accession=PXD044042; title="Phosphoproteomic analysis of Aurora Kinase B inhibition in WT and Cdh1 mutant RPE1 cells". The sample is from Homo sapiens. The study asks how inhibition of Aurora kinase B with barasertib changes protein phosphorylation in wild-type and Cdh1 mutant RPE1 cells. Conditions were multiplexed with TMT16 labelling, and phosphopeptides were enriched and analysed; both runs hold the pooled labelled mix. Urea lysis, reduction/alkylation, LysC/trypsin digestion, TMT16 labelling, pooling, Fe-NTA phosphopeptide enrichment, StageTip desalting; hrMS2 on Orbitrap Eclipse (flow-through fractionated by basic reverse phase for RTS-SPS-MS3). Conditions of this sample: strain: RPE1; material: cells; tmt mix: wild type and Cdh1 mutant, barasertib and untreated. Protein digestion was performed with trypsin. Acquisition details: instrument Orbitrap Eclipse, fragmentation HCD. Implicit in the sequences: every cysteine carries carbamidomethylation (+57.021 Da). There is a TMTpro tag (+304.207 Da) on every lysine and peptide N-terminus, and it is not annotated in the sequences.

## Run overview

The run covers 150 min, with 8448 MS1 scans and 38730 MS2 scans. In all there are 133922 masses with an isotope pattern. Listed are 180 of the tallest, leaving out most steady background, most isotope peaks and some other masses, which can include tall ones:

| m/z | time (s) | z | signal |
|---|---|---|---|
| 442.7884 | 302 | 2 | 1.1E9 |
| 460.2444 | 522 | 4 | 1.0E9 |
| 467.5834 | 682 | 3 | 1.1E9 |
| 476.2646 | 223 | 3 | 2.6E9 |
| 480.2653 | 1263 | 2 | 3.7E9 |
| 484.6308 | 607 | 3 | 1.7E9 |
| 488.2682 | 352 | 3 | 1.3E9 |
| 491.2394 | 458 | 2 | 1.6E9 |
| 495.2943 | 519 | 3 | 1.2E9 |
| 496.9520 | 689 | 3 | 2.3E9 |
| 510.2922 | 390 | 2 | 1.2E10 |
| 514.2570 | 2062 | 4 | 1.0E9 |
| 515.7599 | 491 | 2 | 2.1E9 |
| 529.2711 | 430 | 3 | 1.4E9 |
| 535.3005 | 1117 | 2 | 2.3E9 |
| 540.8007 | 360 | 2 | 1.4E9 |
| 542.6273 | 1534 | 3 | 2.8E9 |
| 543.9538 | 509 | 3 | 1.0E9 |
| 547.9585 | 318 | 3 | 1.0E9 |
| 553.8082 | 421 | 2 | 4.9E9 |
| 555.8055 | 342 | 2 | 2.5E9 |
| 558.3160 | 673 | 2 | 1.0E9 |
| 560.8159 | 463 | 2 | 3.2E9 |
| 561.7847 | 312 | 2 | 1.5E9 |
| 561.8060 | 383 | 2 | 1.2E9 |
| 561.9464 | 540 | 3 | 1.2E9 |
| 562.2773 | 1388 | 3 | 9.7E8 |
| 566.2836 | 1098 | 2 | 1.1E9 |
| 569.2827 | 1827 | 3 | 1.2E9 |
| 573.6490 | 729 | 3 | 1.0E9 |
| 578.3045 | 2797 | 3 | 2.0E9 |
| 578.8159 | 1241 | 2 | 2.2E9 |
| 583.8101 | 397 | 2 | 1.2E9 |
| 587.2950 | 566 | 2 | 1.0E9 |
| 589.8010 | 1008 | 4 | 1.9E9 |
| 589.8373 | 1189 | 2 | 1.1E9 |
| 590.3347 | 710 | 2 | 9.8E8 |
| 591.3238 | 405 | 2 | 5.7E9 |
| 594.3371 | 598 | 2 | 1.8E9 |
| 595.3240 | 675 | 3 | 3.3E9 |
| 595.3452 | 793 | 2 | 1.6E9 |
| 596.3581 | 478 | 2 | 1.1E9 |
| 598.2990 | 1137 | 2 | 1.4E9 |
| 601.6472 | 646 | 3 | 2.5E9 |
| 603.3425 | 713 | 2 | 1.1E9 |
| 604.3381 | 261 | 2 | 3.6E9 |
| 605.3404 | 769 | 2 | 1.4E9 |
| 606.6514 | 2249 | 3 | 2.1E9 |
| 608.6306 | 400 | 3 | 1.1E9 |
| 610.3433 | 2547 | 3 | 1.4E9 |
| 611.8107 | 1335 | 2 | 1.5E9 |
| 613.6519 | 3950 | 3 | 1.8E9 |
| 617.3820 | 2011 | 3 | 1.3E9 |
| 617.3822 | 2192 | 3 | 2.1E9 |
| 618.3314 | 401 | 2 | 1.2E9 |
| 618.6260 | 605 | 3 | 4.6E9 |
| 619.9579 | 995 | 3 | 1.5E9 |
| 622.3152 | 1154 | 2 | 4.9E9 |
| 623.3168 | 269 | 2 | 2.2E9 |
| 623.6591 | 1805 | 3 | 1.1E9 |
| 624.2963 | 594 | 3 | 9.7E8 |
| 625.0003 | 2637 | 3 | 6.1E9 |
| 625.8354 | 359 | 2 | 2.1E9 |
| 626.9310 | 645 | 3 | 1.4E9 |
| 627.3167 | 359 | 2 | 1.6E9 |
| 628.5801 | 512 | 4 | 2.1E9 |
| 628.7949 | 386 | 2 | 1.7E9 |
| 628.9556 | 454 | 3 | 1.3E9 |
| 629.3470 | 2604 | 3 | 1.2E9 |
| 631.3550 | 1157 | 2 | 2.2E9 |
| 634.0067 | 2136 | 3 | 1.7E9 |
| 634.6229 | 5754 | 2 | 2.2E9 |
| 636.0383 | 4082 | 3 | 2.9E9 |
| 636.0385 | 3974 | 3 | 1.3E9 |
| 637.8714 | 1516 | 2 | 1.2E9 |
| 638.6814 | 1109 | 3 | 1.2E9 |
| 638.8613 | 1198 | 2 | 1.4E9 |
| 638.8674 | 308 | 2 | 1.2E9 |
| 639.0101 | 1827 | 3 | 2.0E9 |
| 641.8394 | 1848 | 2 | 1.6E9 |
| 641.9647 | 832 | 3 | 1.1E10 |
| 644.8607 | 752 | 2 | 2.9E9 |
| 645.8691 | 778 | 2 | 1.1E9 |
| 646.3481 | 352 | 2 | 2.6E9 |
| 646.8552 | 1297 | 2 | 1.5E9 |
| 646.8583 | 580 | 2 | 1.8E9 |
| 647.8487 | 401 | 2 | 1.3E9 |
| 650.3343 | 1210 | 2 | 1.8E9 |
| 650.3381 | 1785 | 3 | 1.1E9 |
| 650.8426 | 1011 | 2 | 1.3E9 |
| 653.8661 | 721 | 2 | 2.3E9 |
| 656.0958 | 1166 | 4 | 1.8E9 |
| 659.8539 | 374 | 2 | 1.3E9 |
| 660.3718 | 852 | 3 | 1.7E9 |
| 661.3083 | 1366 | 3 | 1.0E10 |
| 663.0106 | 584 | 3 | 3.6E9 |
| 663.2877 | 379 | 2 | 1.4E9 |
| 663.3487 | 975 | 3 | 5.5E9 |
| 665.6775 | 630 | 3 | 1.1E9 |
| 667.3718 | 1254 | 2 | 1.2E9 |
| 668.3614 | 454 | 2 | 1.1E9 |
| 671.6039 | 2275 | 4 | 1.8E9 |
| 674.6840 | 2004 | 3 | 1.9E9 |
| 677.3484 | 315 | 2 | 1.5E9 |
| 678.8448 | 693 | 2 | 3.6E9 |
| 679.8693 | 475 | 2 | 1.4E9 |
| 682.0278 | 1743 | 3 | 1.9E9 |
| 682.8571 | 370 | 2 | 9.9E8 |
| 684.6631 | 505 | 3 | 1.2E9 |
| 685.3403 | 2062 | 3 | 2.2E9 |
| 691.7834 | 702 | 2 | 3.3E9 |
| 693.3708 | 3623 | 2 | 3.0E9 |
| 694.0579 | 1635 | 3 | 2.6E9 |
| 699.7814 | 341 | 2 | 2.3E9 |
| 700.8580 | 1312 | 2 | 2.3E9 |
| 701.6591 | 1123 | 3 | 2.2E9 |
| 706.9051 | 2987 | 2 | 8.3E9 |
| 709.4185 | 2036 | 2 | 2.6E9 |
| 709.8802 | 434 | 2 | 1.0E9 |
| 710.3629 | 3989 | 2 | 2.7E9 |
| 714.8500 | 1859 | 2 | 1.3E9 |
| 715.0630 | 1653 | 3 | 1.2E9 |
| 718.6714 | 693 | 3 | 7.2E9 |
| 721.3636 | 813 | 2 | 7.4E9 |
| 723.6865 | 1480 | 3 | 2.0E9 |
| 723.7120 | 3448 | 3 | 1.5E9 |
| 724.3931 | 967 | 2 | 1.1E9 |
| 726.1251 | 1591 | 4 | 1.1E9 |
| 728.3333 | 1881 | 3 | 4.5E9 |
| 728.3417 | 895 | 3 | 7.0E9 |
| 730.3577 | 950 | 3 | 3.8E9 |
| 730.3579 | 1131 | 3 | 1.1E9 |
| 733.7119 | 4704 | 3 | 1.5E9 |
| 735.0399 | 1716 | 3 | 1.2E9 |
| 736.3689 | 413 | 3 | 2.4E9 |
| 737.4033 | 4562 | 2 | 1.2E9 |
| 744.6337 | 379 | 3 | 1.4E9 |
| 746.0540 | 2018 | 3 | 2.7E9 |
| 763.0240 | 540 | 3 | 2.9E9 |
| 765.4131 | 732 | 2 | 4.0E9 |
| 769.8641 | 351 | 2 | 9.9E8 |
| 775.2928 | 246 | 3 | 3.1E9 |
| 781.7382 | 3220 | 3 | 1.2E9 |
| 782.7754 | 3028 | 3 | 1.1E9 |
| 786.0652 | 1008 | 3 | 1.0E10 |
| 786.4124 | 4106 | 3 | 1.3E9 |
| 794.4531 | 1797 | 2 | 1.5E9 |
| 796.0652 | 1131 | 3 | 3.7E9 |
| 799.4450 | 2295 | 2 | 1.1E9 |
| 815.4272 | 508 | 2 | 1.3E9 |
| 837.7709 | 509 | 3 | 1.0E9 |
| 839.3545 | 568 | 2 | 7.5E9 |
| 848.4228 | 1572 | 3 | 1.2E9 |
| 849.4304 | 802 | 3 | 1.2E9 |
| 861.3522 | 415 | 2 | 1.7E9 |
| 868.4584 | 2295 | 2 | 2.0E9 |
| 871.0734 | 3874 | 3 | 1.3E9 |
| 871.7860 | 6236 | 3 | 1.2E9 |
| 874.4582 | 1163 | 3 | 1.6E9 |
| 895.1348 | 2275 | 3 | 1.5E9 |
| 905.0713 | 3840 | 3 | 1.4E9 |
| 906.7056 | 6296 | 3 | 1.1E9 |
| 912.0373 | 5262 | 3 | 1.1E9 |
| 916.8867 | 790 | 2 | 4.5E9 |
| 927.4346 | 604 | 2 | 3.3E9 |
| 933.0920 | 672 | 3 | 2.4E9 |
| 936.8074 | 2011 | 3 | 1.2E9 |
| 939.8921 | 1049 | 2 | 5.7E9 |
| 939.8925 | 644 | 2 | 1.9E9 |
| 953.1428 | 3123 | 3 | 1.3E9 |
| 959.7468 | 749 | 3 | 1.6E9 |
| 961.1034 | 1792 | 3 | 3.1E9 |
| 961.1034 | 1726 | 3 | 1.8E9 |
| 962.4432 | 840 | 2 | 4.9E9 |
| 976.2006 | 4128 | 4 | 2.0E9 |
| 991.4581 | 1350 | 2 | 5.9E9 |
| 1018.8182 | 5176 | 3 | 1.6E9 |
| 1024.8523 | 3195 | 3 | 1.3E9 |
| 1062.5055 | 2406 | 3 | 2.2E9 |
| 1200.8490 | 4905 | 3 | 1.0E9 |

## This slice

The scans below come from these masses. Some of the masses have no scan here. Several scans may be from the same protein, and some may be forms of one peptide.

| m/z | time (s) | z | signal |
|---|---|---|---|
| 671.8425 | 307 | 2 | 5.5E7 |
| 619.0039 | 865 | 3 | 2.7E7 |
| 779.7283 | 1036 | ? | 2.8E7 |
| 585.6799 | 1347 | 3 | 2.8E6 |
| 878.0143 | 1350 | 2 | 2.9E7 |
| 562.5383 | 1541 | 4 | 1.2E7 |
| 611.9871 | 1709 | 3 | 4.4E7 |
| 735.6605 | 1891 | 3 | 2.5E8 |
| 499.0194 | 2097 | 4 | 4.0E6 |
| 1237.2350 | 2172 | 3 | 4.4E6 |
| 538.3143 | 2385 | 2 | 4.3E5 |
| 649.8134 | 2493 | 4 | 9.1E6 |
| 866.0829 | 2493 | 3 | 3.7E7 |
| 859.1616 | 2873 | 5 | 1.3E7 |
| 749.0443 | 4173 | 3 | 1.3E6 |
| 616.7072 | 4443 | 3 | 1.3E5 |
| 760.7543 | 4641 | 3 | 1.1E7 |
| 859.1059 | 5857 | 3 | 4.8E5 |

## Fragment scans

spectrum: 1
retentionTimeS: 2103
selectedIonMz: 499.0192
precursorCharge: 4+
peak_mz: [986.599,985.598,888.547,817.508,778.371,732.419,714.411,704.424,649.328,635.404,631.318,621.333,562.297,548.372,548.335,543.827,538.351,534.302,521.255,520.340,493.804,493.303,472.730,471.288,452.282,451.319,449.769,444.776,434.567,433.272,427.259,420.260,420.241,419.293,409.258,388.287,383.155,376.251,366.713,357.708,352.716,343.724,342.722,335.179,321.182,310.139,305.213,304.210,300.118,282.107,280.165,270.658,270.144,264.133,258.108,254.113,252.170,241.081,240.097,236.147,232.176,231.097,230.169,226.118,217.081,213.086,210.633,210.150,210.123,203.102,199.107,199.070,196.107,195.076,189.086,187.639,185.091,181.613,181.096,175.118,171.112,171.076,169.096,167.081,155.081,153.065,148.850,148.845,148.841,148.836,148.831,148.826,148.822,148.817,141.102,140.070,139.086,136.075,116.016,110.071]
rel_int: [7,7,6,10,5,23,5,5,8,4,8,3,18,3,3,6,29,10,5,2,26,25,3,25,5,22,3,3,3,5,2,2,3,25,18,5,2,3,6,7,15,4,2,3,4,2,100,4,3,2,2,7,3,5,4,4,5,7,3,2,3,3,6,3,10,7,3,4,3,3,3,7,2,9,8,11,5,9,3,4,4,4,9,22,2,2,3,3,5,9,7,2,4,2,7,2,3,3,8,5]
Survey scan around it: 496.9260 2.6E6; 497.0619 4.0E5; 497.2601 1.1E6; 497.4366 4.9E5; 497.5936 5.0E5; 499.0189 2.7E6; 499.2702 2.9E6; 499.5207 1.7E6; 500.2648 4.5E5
Assignments: y1 at 451.319 | y2 at 538.351 | y3 at 635.404 | y4 at 704.424 | y4^2+ at 352.716 | y5 at 817.508 | y5^2+ at 409.258 | y6 at 888.547 | y6^2+ at 444.776 | y7 at 985.598 | y7^2+ at 493.303 | y8^2+ at 543.827 | b2 at 562.297 | b3 at 649.328 | b4 at 778.371 | y2-18 at 520.340 | b3-18 at 631.318 | a2 at 534.302 | a3 at 621.333 | int(S[-18.0106]PS) at 254.113 | int(TPA) at 270.144 | int(IS[-18.0106]P) at 280.165 | whole tag at 305.213 | y7^2+ isotope at 493.804 | y7 isotope at 986.599
Top hit: PCSEETPAIS[-18.0106]PSK
Estimated probability: 90%

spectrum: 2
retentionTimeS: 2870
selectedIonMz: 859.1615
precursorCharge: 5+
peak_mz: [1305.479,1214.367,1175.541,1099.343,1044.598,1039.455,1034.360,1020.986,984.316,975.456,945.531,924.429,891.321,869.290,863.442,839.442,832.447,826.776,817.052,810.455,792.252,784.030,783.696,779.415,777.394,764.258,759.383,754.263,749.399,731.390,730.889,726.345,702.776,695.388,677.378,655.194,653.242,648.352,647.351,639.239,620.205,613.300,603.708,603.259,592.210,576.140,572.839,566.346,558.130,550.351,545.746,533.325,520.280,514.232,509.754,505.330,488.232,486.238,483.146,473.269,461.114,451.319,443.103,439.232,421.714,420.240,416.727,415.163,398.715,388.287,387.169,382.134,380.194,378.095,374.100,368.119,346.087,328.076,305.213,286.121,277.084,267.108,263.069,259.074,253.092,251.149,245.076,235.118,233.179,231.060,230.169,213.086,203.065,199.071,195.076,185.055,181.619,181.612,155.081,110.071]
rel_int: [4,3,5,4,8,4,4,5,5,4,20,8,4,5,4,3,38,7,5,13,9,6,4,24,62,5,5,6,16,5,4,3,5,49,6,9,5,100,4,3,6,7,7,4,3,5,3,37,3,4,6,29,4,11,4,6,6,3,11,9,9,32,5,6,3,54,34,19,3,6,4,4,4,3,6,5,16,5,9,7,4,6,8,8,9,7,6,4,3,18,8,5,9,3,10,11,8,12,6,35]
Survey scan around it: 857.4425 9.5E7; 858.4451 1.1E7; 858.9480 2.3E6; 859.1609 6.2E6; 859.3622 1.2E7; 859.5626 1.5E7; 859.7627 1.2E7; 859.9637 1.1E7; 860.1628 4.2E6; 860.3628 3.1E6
Assignments: y1 at 451.319 | y2 at 566.346 | y3 at 695.388 | y4 at 832.447 | y4^2+ at 416.727 | y5 at 945.531 | y5^2+ at 473.269 | y6 at 1044.598 | y10^2+ at 730.889 | y11^2+ at 779.415 | y16^3+ at 726.345 | y18^3+ at 783.696 | b1 at 420.240 | b2 at 533.325 | b3 at 648.352 | b4 at 777.394 | b5 at 924.429 | b6 at 1039.455 | y3-18 at 677.378 | b4-18 at 759.383 | b6-64 at 975.456 | a2 at 505.330 | a4 at 749.399 | int(PG) at 155.081 | int(DD-28) at 203.065 | int(DD) at 231.060 | int(HP) at 235.118 | int(DE) at 245.076 | int(LH) at 251.149 | int(DH) at 253.092 | int(EM[+15.9949]-18) at 259.074 | int(M[+15.9949]D) at 263.069 | int(HE) at 267.108 | int(EM[+15.9949]) at 277.084 | int(PGM) at 286.121 | int(DDD) at 346.087 | int(DHD) at 368.119 | int(M[+15.9949]DD) at 378.095 | int(LHE) at 380.194 | int(HED) at 382.134 | int(PGME) at 415.163 | int(DDDD) at 461.114 | int(DHDD) at 483.146 | int(PGMEV) at 514.232 | int(PGMEVV) at 613.300 | imm. H at 110.071 | whole tag at 305.213 | y10^2+ isotope at 731.390 | y18^3+ isotope at 784.030
Top hit: DLDEM[+15.9949]DDDDDDDDVGDHDDDHPGMEVVLHEDK
Estimated probability: 99%

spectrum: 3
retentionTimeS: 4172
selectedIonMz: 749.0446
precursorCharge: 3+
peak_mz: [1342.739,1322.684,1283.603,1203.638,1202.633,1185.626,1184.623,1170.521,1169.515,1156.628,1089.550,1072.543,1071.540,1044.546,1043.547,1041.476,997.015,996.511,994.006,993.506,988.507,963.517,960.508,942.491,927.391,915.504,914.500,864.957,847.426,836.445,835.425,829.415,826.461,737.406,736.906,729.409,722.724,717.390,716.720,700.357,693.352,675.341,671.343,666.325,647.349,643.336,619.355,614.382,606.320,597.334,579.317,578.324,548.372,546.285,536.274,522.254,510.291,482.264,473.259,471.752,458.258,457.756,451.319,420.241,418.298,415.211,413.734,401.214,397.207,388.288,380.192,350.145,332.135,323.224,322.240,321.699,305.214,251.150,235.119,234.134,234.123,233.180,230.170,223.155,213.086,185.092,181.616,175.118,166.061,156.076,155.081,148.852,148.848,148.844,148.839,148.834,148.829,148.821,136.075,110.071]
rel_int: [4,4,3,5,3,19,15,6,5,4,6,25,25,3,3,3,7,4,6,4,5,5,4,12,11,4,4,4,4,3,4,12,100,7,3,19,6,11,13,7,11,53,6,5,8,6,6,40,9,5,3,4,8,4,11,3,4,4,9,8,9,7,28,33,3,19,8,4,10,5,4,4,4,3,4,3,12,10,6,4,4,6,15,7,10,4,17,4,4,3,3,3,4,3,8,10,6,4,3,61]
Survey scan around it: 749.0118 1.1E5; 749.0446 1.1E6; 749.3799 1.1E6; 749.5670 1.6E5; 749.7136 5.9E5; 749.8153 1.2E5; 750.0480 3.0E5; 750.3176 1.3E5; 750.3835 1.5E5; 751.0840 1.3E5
Assignments: y1 at 451.319 | y2 at 614.382 | y3 at 729.409 | y4 at 826.461 | y4^2+ at 413.734 | y5 at 963.517 | y5^2+ at 482.264 | y10^2+ at 736.906 | b1 at 420.241 | b2 at 606.320 | b5 at 927.391 | b7 at 1169.515 | y5-18^2+ at 473.259 | b3-98 at 675.341 | b5-98 at 829.415 | b6-98 at 942.491 | b7-98 at 1071.540 | b8-98 at 1184.623 | a2 at 578.324 | int(PG) at 155.081 | int(PD-28) at 185.092 | int(PD) at 213.086 | int(LH-28) at 223.155 | int(HP) at 235.119 | int(LH) at 251.150 | int(HPD) at 350.145 | int(ELH) at 380.192 | int(PGLE) at 397.207 | int(PGLEL) at 510.291 | int(PGLELH) at 647.349 | imm. H at 110.071 | imm. Y at 136.075 | whole tag at 305.214 | b7-98 isotope at 1072.543 | b7 isotope at 1170.521 | b8-98 isotope at 1185.626
Top hit: DWS[+79.9663]PGLELHPDYK
Estimated probability: 99%

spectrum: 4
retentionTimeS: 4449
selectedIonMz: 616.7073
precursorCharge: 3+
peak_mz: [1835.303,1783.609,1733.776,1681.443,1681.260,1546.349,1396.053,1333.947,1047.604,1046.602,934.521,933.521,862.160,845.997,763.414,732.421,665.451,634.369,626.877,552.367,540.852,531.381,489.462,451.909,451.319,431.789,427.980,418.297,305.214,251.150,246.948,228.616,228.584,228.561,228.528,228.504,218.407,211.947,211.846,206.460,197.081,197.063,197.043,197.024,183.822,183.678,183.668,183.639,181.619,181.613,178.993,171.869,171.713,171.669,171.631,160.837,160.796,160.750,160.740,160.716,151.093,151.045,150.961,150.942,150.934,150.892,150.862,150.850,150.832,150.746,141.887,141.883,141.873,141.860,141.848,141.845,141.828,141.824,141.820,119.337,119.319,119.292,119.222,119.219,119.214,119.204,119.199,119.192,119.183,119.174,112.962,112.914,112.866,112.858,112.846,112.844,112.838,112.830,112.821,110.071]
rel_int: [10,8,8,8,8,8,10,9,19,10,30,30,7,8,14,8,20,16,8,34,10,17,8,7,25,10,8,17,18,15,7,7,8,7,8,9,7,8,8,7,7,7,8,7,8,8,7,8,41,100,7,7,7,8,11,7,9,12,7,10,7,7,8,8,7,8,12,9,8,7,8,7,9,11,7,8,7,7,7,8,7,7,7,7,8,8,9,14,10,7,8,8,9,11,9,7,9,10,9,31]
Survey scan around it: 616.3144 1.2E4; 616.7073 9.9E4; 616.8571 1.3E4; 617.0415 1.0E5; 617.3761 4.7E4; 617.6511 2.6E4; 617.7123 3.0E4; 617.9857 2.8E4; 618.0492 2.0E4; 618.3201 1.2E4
Assignments: y1 at 451.319 | y2 at 552.367 | y3 at 665.451 | b3 at 634.369 | b4 at 763.414 | b6 at 933.521 | b7 at 1046.602 | imm. H at 110.071 | whole tag at 305.214 | b6 isotope at 934.521
Top hit: TLDELGIHLTK
Estimated probability: 98%

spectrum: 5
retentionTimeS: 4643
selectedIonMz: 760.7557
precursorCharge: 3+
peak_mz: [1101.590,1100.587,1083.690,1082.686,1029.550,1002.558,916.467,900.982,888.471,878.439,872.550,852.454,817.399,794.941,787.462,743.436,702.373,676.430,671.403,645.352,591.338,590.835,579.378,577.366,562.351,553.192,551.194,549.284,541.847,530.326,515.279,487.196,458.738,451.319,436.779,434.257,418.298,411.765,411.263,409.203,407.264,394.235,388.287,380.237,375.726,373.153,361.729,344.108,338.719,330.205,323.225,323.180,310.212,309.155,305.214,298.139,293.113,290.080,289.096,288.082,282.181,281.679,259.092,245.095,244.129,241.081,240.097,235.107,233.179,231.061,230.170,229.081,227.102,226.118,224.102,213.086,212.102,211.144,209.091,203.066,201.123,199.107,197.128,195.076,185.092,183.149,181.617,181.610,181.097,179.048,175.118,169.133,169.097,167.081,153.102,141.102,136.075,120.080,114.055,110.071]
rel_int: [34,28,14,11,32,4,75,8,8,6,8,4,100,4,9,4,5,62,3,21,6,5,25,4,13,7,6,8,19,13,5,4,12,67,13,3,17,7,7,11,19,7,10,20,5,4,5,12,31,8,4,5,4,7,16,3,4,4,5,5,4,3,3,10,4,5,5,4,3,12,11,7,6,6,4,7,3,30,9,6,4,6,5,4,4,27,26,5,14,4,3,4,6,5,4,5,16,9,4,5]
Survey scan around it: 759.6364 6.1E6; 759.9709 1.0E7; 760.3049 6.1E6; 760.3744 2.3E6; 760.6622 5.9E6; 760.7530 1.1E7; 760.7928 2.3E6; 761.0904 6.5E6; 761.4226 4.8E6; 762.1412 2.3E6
Assignments: y1 at 451.319 | y2 at 579.378 | y3 at 676.430 | y3^2+ at 338.719 | y7^2+ at 590.835 | b2 at 530.326 | b3 at 645.352 | b4 at 702.373 | b5 at 817.399 | b6 at 916.467 | b7 at 1029.550 | b8 at 1100.587 | y2-17 at 562.351 | y2-17^2+ at 281.679 | y3-17^2+ at 330.205 | y4-98^2+ at 380.237 | y5-98 at 872.550 | y5-98^2+ at 436.779 | y7-98 at 1082.686 | y7-98^2+ at 541.847 | y8-98^2+ at 577.366 | a6 at 888.471 | int(AP-28) at 141.102 | int(AP) at 169.097 | int(PL-28) at 183.149 | int(PL) at 211.144 | int(PQ) at 226.118 | int(IAP) at 282.181 | int(DGD) at 288.082 | whole tag at 305.214 | y7^2+ isotope at 591.338 | y7-98 isotope at 1083.690 | b8 isotope at 1101.590
Top hit: PQDGDVIAPLIT[+79.9663]PQK
Estimated probability: 99%

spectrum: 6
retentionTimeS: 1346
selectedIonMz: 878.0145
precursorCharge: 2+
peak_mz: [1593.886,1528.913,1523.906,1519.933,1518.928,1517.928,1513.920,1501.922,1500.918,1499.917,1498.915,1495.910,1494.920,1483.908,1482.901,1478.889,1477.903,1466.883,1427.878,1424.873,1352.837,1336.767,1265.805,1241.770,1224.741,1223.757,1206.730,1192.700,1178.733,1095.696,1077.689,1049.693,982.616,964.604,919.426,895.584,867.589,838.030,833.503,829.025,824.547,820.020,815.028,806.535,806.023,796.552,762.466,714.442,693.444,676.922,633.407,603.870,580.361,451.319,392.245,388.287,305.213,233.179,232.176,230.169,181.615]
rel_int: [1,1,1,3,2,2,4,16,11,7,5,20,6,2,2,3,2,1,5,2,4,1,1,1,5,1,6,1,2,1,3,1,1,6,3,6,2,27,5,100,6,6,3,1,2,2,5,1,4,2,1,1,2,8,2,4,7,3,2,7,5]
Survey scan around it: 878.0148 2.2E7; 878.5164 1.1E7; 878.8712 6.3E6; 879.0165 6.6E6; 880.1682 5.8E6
Assignments: y1 at 451.319 | y2 at 580.361 | y3 at 693.444 | b1 at 392.245 | b2 at 824.547 | b3 at 895.584 | y4-98 at 762.466 | y5-98 at 833.503 | y6-98 at 1265.805 | y6-98^2+ at 633.407 | b2-18 at 806.535 | b4-98 at 964.604 | b5-98 at 1077.689 | b6-98 at 1206.730 | b6-98^2+ at 603.870 | a2 at 796.552 | a3 at 867.589 | parent-98^2+ at 829.025 | whole tag at 305.213
Top hit: SKAS[+79.9663]LEK
Estimated probability: 99%

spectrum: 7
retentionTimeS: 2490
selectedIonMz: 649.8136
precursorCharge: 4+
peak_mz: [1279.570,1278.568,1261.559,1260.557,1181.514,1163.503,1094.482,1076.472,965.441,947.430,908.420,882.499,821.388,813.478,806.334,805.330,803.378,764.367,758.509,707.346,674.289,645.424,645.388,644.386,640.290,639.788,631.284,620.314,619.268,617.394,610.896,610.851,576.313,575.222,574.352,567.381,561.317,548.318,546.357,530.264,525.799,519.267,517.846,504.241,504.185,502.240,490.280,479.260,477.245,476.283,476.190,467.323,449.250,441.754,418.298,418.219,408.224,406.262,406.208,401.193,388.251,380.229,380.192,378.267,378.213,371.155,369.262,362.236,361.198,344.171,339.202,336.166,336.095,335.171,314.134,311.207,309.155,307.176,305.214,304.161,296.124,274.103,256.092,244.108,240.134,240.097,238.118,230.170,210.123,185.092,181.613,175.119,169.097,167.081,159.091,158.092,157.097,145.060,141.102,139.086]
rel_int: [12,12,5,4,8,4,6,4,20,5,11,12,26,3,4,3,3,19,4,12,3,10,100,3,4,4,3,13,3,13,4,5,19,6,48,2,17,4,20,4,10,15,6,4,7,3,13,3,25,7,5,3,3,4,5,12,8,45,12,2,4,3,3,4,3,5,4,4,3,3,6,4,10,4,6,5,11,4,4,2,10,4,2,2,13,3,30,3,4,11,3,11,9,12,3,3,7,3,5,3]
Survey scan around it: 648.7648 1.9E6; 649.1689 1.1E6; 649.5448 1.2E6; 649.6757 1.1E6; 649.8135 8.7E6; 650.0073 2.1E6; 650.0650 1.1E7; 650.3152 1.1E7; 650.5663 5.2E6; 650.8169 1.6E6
Assignments: y1 at 175.119 | y2 at 361.198 | y3 at 418.219 | y4 at 519.267 | y5 at 620.314 | y6 at 707.346 | y7 at 764.367 | y8 at 821.388 | y9 at 908.420 | y10 at 965.441 | y11 at 1094.482 | y12 at 1181.514 | y13 at 1278.568 | y13^2+ at 639.788 | b1 at 406.262 | b3 at 574.352 | b4 at 645.388 | b6 at 813.478 | y1-17 at 158.092 | y2-17 at 344.171 | y3-17 at 401.193 | y4-17 at 502.240 | y8-18 at 803.378 | y10-18 at 947.430 | y11-18 at 1076.472 | y12-18 at 1163.503 | y13-18 at 1260.557 | b7-98 at 882.499 | a1 at 378.267 | a3 at 546.357 | a4 at 617.394 | int(PA-28) at 141.102 | int(GS) at 145.060 | int(PS-28) at 157.097 | int(PS-18) at 167.081 | int(PA) at 169.097 | int(PS) at 185.092 | int(PAA) at 240.134 | int(GW) at 244.108 | int(SEG-18) at 256.092 | int(SEG) at 274.103 | int(PSE-18) at 296.124 | int(PSE) at 314.134 | int(PAS[+79.9663]) at 336.095 | int(PAAV) at 339.202 | int(PSEG) at 371.155 | int(PAAPA) at 408.224 | int(PAS[+79.9663]PA) at 504.185 | int(PAAPAS[+79.9663]) at 575.222 | imm. W at 159.091 | whole tag at 305.214 | y13^2+ isotope at 640.290 | y13-18 isotope at 1261.559 | y13 isotope at 1279.570
Top hit: TPAAPAS[+79.9663]PAAVPSEGSGGSTTGWR
Estimated probability: 99%
Another precursor seems to contribute: IQVLQQQADDAEER, 3+, precursor 649.67. Ions: y2 at 304.161 | y4 at 504.241 | y5 at 619.268 | b3 at 645.424 | b4 at 758.509 | y7 at 805.330

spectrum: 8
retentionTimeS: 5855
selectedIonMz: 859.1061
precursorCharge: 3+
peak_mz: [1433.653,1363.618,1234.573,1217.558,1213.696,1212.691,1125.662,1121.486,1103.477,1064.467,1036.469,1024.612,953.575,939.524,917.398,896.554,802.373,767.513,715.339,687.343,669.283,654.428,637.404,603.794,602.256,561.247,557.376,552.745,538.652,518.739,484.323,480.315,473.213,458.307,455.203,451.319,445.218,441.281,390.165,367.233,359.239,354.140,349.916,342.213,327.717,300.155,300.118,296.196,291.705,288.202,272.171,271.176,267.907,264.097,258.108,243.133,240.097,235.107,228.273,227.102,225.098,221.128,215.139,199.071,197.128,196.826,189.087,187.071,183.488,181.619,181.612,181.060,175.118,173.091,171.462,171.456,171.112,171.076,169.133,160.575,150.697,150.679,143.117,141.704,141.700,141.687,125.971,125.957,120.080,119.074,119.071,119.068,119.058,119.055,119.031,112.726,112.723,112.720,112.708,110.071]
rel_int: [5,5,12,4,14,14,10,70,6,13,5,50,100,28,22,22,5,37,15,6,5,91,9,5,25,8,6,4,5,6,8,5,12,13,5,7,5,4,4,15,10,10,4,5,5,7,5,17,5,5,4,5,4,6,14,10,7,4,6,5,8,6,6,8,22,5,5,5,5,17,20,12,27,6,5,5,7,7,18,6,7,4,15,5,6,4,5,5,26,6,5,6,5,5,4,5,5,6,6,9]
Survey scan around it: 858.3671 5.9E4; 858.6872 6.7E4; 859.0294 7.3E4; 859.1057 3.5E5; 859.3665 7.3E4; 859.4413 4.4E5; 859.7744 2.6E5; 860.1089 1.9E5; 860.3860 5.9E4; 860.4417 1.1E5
Assignments: y1 at 175.118 | y2 at 288.202 | y6 at 802.373 | y8 at 1036.469 | y8^2+ at 518.739 | y10 at 1234.573 | y11 at 1363.618 | b6 at 1212.691 | y2-17 at 271.176 | y10-17 at 1217.558 | imm. F at 120.080 | b6 isotope at 1213.696
Top hit: M[+15.9949]KEAGAETPSFY[+79.9663]SALLR
Estimated probability: 90%

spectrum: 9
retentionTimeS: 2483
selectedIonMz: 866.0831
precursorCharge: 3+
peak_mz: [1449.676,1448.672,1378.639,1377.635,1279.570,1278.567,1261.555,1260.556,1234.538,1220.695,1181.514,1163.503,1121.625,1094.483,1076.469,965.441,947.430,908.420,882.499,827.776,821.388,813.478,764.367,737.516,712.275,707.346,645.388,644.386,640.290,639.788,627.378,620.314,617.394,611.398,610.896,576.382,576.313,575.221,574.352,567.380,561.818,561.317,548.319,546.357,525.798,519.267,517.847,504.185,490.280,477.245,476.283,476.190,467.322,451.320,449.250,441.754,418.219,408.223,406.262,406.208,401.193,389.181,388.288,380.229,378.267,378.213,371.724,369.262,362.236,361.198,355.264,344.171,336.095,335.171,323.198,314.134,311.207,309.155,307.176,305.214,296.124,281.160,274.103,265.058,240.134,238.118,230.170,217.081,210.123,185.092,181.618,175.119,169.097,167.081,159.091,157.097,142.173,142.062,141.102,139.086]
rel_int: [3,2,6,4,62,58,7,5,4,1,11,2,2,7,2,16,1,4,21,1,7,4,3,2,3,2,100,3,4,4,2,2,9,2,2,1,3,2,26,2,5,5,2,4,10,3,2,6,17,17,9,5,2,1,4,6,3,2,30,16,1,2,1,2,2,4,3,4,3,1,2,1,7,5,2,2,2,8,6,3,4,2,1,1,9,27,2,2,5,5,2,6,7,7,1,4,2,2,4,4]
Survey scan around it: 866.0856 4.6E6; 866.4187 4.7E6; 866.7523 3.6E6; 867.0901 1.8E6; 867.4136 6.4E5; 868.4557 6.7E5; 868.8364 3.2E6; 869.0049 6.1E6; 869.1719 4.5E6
Same neutral mass as scan 7, in a different charge state and at about the same time. The peaks in common include scan 7's y7, y8, y9, y10, y11, y12, y13 and y13^2+.
Assignments: y1 at 175.119 | y2 at 361.198 | y3 at 418.219 | y4 at 519.267 | y5 at 620.314 | y6 at 707.346 | y7 at 764.367 | y8 at 821.388 | y9 at 908.420 | y10 at 965.441 | y11 at 1094.483 | y12 at 1181.514 | y13 at 1278.567 | y13^2+ at 639.788 | y14 at 1377.635 | y15 at 1448.672 | b1 at 406.262 | b3 at 574.352 | b4 at 645.388 | b6 at 813.478 | y2-17 at 344.171 | y3-17 at 401.193 | y10-18 at 947.430 | y11-18 at 1076.469 | y12-18 at 1163.503 | y13-18 at 1260.556 | b4-18 at 627.378 | b7-98 at 882.499 | b10-98 at 1121.625 | b11-98 at 1220.695 | a1 at 378.267 | a3 at 546.357 | a4 at 617.394 | int(PA-28) at 141.102 | int(PS-28) at 157.097 | int(PS-18) at 167.081 | int(PA) at 169.097 | int(PS) at 185.092 | int(SE) at 217.081 | int(PAA) at 240.134 | int(S[+79.9663]P) at 265.058 | int(SEG) at 274.103 | int(PSE-18) at 296.124 | int(PSE) at 314.134 | int(PAS[+79.9663]) at 336.095 | int(PAAPA) at 408.223 | int(PAS[+79.9663]PA) at 504.185 | int(PAAPAS[+79.9663]) at 575.221 | imm. W at 159.091 | whole tag at 305.214 | y13^2+ isotope at 640.290 | y13-18 isotope at 1261.555 | y13 isotope at 1279.570 | y14 isotope at 1378.639 | y15 isotope at 1449.676
Top hit: TPAAPAS[+79.9663]PAAVPSEGSGGSTTGWR
Estimated probability: 99%

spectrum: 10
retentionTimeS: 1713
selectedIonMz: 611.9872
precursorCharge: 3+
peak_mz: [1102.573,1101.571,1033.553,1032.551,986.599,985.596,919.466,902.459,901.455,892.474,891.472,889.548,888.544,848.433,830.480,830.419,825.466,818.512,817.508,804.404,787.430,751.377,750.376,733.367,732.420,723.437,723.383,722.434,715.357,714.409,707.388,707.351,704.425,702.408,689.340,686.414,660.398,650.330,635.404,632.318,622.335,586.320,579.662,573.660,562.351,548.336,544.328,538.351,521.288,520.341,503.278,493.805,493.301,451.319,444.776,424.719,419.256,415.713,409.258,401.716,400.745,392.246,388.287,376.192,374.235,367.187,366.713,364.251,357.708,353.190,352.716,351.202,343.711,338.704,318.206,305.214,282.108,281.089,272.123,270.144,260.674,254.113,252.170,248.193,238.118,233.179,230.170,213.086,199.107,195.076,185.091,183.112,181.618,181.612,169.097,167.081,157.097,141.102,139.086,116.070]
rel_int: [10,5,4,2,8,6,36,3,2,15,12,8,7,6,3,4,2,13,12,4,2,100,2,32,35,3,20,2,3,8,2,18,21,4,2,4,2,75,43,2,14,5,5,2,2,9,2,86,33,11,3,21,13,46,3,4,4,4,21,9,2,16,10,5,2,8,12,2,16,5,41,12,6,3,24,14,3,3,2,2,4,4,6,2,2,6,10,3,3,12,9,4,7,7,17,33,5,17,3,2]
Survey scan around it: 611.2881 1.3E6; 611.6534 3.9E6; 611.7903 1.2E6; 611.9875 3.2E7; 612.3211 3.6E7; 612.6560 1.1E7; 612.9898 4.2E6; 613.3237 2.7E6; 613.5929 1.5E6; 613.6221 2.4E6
Against scan 1, this peptide measures about 159.11 Da lighter. Recurring here: that scan's y1, y2 and y3.
Assignments: y1 at 451.319 | y2 at 538.351 | y3 at 635.404 | y3^2+ at 318.206 | b1 at 392.246 | b2 at 521.288 | b3 at 650.330 | b4 at 751.377 | b5 at 848.433 | b6 at 919.466 | b7 at 1032.551 | y2-18 at 520.341 | y2-18^2+ at 260.674 | y4-98 at 704.425 | y4-98^2+ at 352.716 | y5-98 at 817.508 | y5-98^2+ at 409.258 | y6-98 at 888.544 | y6-98^2+ at 444.776 | y7-98 at 985.596 | b2-18 at 503.278 | b3-18 at 632.318 | b4-18 at 733.367 | b5-18 at 830.419 | b6-18 at 901.455 | b8-98 at 1101.571 | a1 at 364.251 | a3 at 622.335 | a4 at 723.383 | a6 at 891.472 | int(PA-28) at 141.102 | int(PS-28) at 157.097 | int(PS-18) at 167.081 | int(PA) at 169.097 | int(PS) at 185.091 | int(TP) at 199.107 | int(TPA) at 270.144 | int(IS[+79.9663]) at 281.089 | whole tag at 305.214 | y6-98 isotope at 889.548
Top hit: SEETPAIS[+79.9663]PSK
Estimated probability: 99%

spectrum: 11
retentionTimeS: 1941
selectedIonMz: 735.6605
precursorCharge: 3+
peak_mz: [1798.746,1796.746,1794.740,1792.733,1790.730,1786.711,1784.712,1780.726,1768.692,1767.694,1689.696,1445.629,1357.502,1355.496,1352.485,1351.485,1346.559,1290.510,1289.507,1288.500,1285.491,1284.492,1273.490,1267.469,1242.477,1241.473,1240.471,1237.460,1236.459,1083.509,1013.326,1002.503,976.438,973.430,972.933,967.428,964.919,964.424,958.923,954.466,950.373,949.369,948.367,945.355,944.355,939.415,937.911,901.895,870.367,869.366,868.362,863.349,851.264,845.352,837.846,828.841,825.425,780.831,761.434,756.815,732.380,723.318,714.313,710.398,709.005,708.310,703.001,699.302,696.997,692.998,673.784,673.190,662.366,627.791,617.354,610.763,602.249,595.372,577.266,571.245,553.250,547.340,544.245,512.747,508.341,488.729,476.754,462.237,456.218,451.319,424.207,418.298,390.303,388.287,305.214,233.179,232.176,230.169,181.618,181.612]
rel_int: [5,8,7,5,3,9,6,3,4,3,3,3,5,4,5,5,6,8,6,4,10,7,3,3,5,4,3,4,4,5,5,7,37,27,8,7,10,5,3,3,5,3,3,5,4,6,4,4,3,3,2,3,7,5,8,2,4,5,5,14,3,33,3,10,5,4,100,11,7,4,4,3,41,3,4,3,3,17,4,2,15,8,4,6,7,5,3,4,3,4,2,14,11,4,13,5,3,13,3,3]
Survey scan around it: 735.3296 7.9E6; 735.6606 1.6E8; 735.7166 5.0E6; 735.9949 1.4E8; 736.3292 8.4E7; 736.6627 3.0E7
Assignments: y1 at 451.319 | b1 at 418.298 | b2 at 547.340 | b3 at 662.366 | y9-98 at 1445.629 | y9-98^2+ at 723.318 | y10-98^2+ at 780.831 | y11-98 at 1689.696 | y11-98^2+ at 845.352 | a1 at 390.303 | parent-98^3+ at 703.001 | whole tag at 305.214
Top hit: LEDPCPPS[+79.9663]FCS[+79.9663]K
Estimated probability: 85%

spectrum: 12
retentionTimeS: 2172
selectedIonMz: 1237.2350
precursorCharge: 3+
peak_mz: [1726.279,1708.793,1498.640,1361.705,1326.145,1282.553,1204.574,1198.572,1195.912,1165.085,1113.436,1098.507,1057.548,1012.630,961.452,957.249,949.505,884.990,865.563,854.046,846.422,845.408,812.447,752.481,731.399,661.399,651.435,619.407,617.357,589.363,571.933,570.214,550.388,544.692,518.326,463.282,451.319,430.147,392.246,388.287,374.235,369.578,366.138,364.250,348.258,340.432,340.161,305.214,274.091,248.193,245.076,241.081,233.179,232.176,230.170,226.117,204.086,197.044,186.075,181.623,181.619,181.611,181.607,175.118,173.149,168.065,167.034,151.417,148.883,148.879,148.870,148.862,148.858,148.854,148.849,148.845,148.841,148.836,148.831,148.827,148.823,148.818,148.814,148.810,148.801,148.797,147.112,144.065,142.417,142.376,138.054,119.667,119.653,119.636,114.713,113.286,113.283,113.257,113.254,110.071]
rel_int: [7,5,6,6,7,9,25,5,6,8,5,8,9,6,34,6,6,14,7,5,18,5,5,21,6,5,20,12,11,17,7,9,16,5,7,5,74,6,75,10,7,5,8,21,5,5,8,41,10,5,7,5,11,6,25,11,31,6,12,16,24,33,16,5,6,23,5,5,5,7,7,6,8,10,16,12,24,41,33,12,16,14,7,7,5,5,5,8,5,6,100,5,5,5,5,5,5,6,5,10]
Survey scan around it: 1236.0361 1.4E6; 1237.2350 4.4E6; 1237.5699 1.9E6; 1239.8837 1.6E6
Assignments: y1 at 451.319 | y2 at 550.388 | y3 at 651.435 | y4 at 752.481 | y5 at 865.563 | y6 at 1012.630 | y17^2+ at 1165.085 | b1 at 392.246 | b3 at 617.357 | b4 at 731.399 | b5 at 846.422 | b6 at 961.452 | b7 at 1098.507 | b9-98 at 1282.553 | b11-98 at 1498.640 | a1 at 364.250 | a3 at 589.363 | int(PQN) at 340.161 | int(PQNDD) at 570.214 | imm. H at 110.071 | whole tag at 305.214
Top hit: SPQNDDHS[+79.9663]DTDSEENRDNQQFLTTVK via the M+1 peak
Estimated probability: 90%

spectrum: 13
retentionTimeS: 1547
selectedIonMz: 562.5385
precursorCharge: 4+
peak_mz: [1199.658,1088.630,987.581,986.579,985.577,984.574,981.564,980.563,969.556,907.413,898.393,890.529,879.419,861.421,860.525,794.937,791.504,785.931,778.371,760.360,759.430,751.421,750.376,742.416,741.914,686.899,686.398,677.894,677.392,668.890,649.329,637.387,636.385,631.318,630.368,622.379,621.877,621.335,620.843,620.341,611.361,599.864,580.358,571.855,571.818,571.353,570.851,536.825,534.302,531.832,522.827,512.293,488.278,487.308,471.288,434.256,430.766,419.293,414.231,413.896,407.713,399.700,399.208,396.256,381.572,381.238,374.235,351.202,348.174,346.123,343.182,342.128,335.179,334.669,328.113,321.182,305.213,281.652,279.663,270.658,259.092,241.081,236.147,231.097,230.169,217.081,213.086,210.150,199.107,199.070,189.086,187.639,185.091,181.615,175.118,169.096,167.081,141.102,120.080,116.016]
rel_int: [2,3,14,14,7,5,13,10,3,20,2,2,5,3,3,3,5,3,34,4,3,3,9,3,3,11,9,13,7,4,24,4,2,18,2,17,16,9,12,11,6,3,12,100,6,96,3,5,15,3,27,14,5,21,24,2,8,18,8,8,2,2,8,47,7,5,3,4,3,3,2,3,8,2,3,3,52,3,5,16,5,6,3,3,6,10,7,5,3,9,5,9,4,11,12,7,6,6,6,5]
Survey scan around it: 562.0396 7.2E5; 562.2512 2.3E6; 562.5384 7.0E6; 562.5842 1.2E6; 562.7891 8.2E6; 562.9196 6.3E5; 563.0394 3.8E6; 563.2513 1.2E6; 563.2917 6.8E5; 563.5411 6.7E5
Compared with scan 1, the neutral mass is about 254.08 Da heavier. Shared peaks include that scan's b3 and b4. Moved by the same mass, divided by the ion's charge: scan 1's y6^2+ to 571.818 (y7^2+ here), y7^2+ to 620.341 (y8^2+ here).
Assignments: y1 at 175.118 | y4 at 791.504 | y4^2+ at 396.256 | y7^2+ at 571.818 | y8^2+ at 620.341 | y8^3+ at 413.896 | b3 at 649.329 | b4 at 778.371 | b5 at 907.413 | y5-98 at 860.525 | y5-98^2+ at 430.766 | y6-98^2+ at 487.308 | y7-98^2+ at 522.827 | y8-98^2+ at 571.353 | y9-98^2+ at 621.877 | y10-98^2+ at 686.398 | b3-18 at 631.318 | b4-18 at 760.360 | a2 at 534.302 | a3 at 621.335 | a4 at 750.376 | a5 at 879.419 | int(SEE-18) at 328.113 | int(SEE) at 346.123 | whole tag at 305.213 | y8^3+ isotope at 414.231 | y8-98^2+ isotope at 571.855 | y8^2+ isotope at 620.843 | y9-98^2+ isotope at 622.379 | y10-98^2+ isotope at 686.899
Top hit: PCSEETPAIS[+79.9663]PSKR
Estimated probability: 99%

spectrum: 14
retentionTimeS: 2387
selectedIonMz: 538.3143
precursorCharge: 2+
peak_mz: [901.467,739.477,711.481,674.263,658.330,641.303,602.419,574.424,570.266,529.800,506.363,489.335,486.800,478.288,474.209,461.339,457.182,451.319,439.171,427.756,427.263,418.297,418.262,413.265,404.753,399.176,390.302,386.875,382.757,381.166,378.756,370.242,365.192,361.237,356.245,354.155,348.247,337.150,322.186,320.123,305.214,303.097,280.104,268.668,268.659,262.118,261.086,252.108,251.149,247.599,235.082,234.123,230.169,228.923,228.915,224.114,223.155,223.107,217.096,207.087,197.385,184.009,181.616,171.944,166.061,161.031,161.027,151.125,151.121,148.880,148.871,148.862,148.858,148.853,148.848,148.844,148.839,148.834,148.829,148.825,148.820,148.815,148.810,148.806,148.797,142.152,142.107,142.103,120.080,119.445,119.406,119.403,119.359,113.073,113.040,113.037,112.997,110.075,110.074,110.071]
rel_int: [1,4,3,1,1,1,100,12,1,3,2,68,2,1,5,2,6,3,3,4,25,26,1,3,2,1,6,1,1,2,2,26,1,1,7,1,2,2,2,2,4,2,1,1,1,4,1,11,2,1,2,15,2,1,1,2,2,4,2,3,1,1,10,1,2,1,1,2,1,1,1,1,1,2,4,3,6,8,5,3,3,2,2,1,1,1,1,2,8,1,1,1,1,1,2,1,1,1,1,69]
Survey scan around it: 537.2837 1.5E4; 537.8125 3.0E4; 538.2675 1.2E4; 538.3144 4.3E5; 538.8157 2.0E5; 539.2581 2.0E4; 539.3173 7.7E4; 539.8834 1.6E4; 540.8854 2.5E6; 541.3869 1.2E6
Assignments: y2 at 223.107 | y3 at 337.150 | y4 at 474.209 | y6 at 658.330 | b1 at 418.297 | b2 at 489.335 | b3 at 602.419 | b4 at 739.477 | b4^2+ at 370.242 | b5^2+ at 427.263 | y3-17 at 320.123 | y4-17 at 457.182 | y5-17 at 570.266 | y6-17 at 641.303 | b4-18^2+ at 361.237 | b5-18^2+ at 418.262 | a1 at 390.302 | a2 at 461.339 | a3 at 574.424 | a4 at 711.481 | parent-17^2+ at 529.800 | int(LH-28) at 223.155 | int(HN-28) at 224.114 | int(NF-28) at 234.123 | int(LH) at 251.149 | int(HN) at 252.108 | int(NF) at 262.118 | int(ALH) at 322.186 | int(LHN) at 365.192 | int(HNF) at 399.176 | imm. H at 110.071 | imm. F at 120.080 | whole tag at 305.214
Top hit: LALHNFG
Estimated probability: 98%

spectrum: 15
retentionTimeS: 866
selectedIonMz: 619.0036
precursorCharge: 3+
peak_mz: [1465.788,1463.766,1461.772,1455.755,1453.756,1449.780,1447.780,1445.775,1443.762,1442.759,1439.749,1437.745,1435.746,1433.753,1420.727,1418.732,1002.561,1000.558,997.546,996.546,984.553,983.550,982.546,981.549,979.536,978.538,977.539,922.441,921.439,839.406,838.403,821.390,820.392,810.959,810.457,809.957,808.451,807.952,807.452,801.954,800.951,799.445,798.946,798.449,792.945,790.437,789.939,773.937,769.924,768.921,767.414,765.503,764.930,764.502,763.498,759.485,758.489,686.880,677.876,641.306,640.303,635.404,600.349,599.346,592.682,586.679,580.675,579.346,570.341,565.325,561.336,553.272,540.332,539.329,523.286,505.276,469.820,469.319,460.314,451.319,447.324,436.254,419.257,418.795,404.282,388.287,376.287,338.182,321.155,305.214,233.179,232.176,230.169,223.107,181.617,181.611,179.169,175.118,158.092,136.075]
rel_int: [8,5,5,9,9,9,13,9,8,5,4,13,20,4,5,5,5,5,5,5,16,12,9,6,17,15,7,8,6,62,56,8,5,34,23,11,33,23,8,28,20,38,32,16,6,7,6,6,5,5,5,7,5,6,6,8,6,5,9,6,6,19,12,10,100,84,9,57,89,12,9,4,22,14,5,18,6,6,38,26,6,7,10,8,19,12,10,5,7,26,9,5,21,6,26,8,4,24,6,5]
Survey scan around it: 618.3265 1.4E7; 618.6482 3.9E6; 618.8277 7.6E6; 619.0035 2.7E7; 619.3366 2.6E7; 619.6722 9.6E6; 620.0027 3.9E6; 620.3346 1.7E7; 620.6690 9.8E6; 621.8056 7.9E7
Assignments: y1 at 175.118 | y2 at 338.182 | y4 at 553.272 | y5 at 640.303 | y7 at 838.403 | b1 at 404.282 | b2^2+ at 418.795 | y1-17 at 158.092 | y2-17 at 321.155 | y7-18 at 820.392 | y8-98 at 921.439 | b3-98^2+ at 460.314 | b5-18^2+ at 599.346 | a1 at 376.287 | imm. Y at 136.075 | whole tag at 305.214
Top hit: VKT[+79.9663]PTSQSYR
Estimated probability: 90%

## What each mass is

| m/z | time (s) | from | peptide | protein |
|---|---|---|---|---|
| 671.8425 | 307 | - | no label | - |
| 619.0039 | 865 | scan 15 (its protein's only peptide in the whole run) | VKT[+79.9663]PTSQSYR | ZNF281 (rests on one peptide) |
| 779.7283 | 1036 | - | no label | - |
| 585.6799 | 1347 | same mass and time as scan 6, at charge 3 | SKAS[+79.9663]LEK | SLC16A1 |
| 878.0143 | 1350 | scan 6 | SKAS[+79.9663]LEK | SLC16A1 |
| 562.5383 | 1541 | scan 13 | PCSEETPAIS[+79.9663]PSKR | DUT |
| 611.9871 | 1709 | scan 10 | SEETPAIS[+79.9663]PSK | DUT |
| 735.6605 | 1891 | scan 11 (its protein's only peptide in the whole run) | LEDPCPPS[+79.9663]FCS[+79.9663]K | NOTCH4 (rests on one peptide) |
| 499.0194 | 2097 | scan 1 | PCSEETPAIS[-18.0106]PSK | DUT |
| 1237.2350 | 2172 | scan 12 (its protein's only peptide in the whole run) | SPQNDDHS[+79.9663]DTDSEENRDNQQFLTTVK via the M+1 peak | PARG (rests on one peptide) |
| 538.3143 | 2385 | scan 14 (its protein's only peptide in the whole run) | LALHNFG | NUTF2 (rests on one peptide) |
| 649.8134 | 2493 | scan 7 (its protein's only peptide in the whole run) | TPAAPAS[+79.9663]PAAVPSEGSGGSTTGWR | CENPB (rests on one peptide) |
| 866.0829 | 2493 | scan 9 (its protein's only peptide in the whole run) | TPAAPAS[+79.9663]PAAVPSEGSGGSTTGWR | CENPB (rests on one peptide) |
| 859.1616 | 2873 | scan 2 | DLDEM[+15.9949]DDDDDDDDVGDHDDDHPGMEVVLHEDK | EFTUD2 |
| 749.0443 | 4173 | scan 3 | DWS[+79.9663]PGLELHPDYK | SAMHD1 |
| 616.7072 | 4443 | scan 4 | TLDELGIHLTK | EFTUD2 |
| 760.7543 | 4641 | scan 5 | PQDGDVIAPLIT[+79.9663]PQK | SAMHD1 |
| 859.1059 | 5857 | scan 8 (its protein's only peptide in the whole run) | M[+15.9949]KEAGAETPSFY[+79.9663]SALLR | EFCAB6 (rests on one peptide) |

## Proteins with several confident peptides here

- Scans 1, 10 and 13: 3 peptides of Isoform 2 of Deoxyuridine 5'-triphosphate nucleotidohydrolase, mitochondrial (DUT, P33316-2). These scans cover residues 2-15 of its 164 residues.
- Scans 2 and 4: 2 peptides of 116 kDa U5 small nuclear ribonucleoprotein component (EFTUD2, Q15029). These scans cover residues 32-63 and 395-405 of its 972 residues.
- Scans 3 and 5: 2 peptides of Deoxynucleoside triphosphate triphosphohydrolase SAMHD1 (SAMHD1, Q9Y3Z3). These scans cover residues 31-43 and 581-595 of its 626 residues.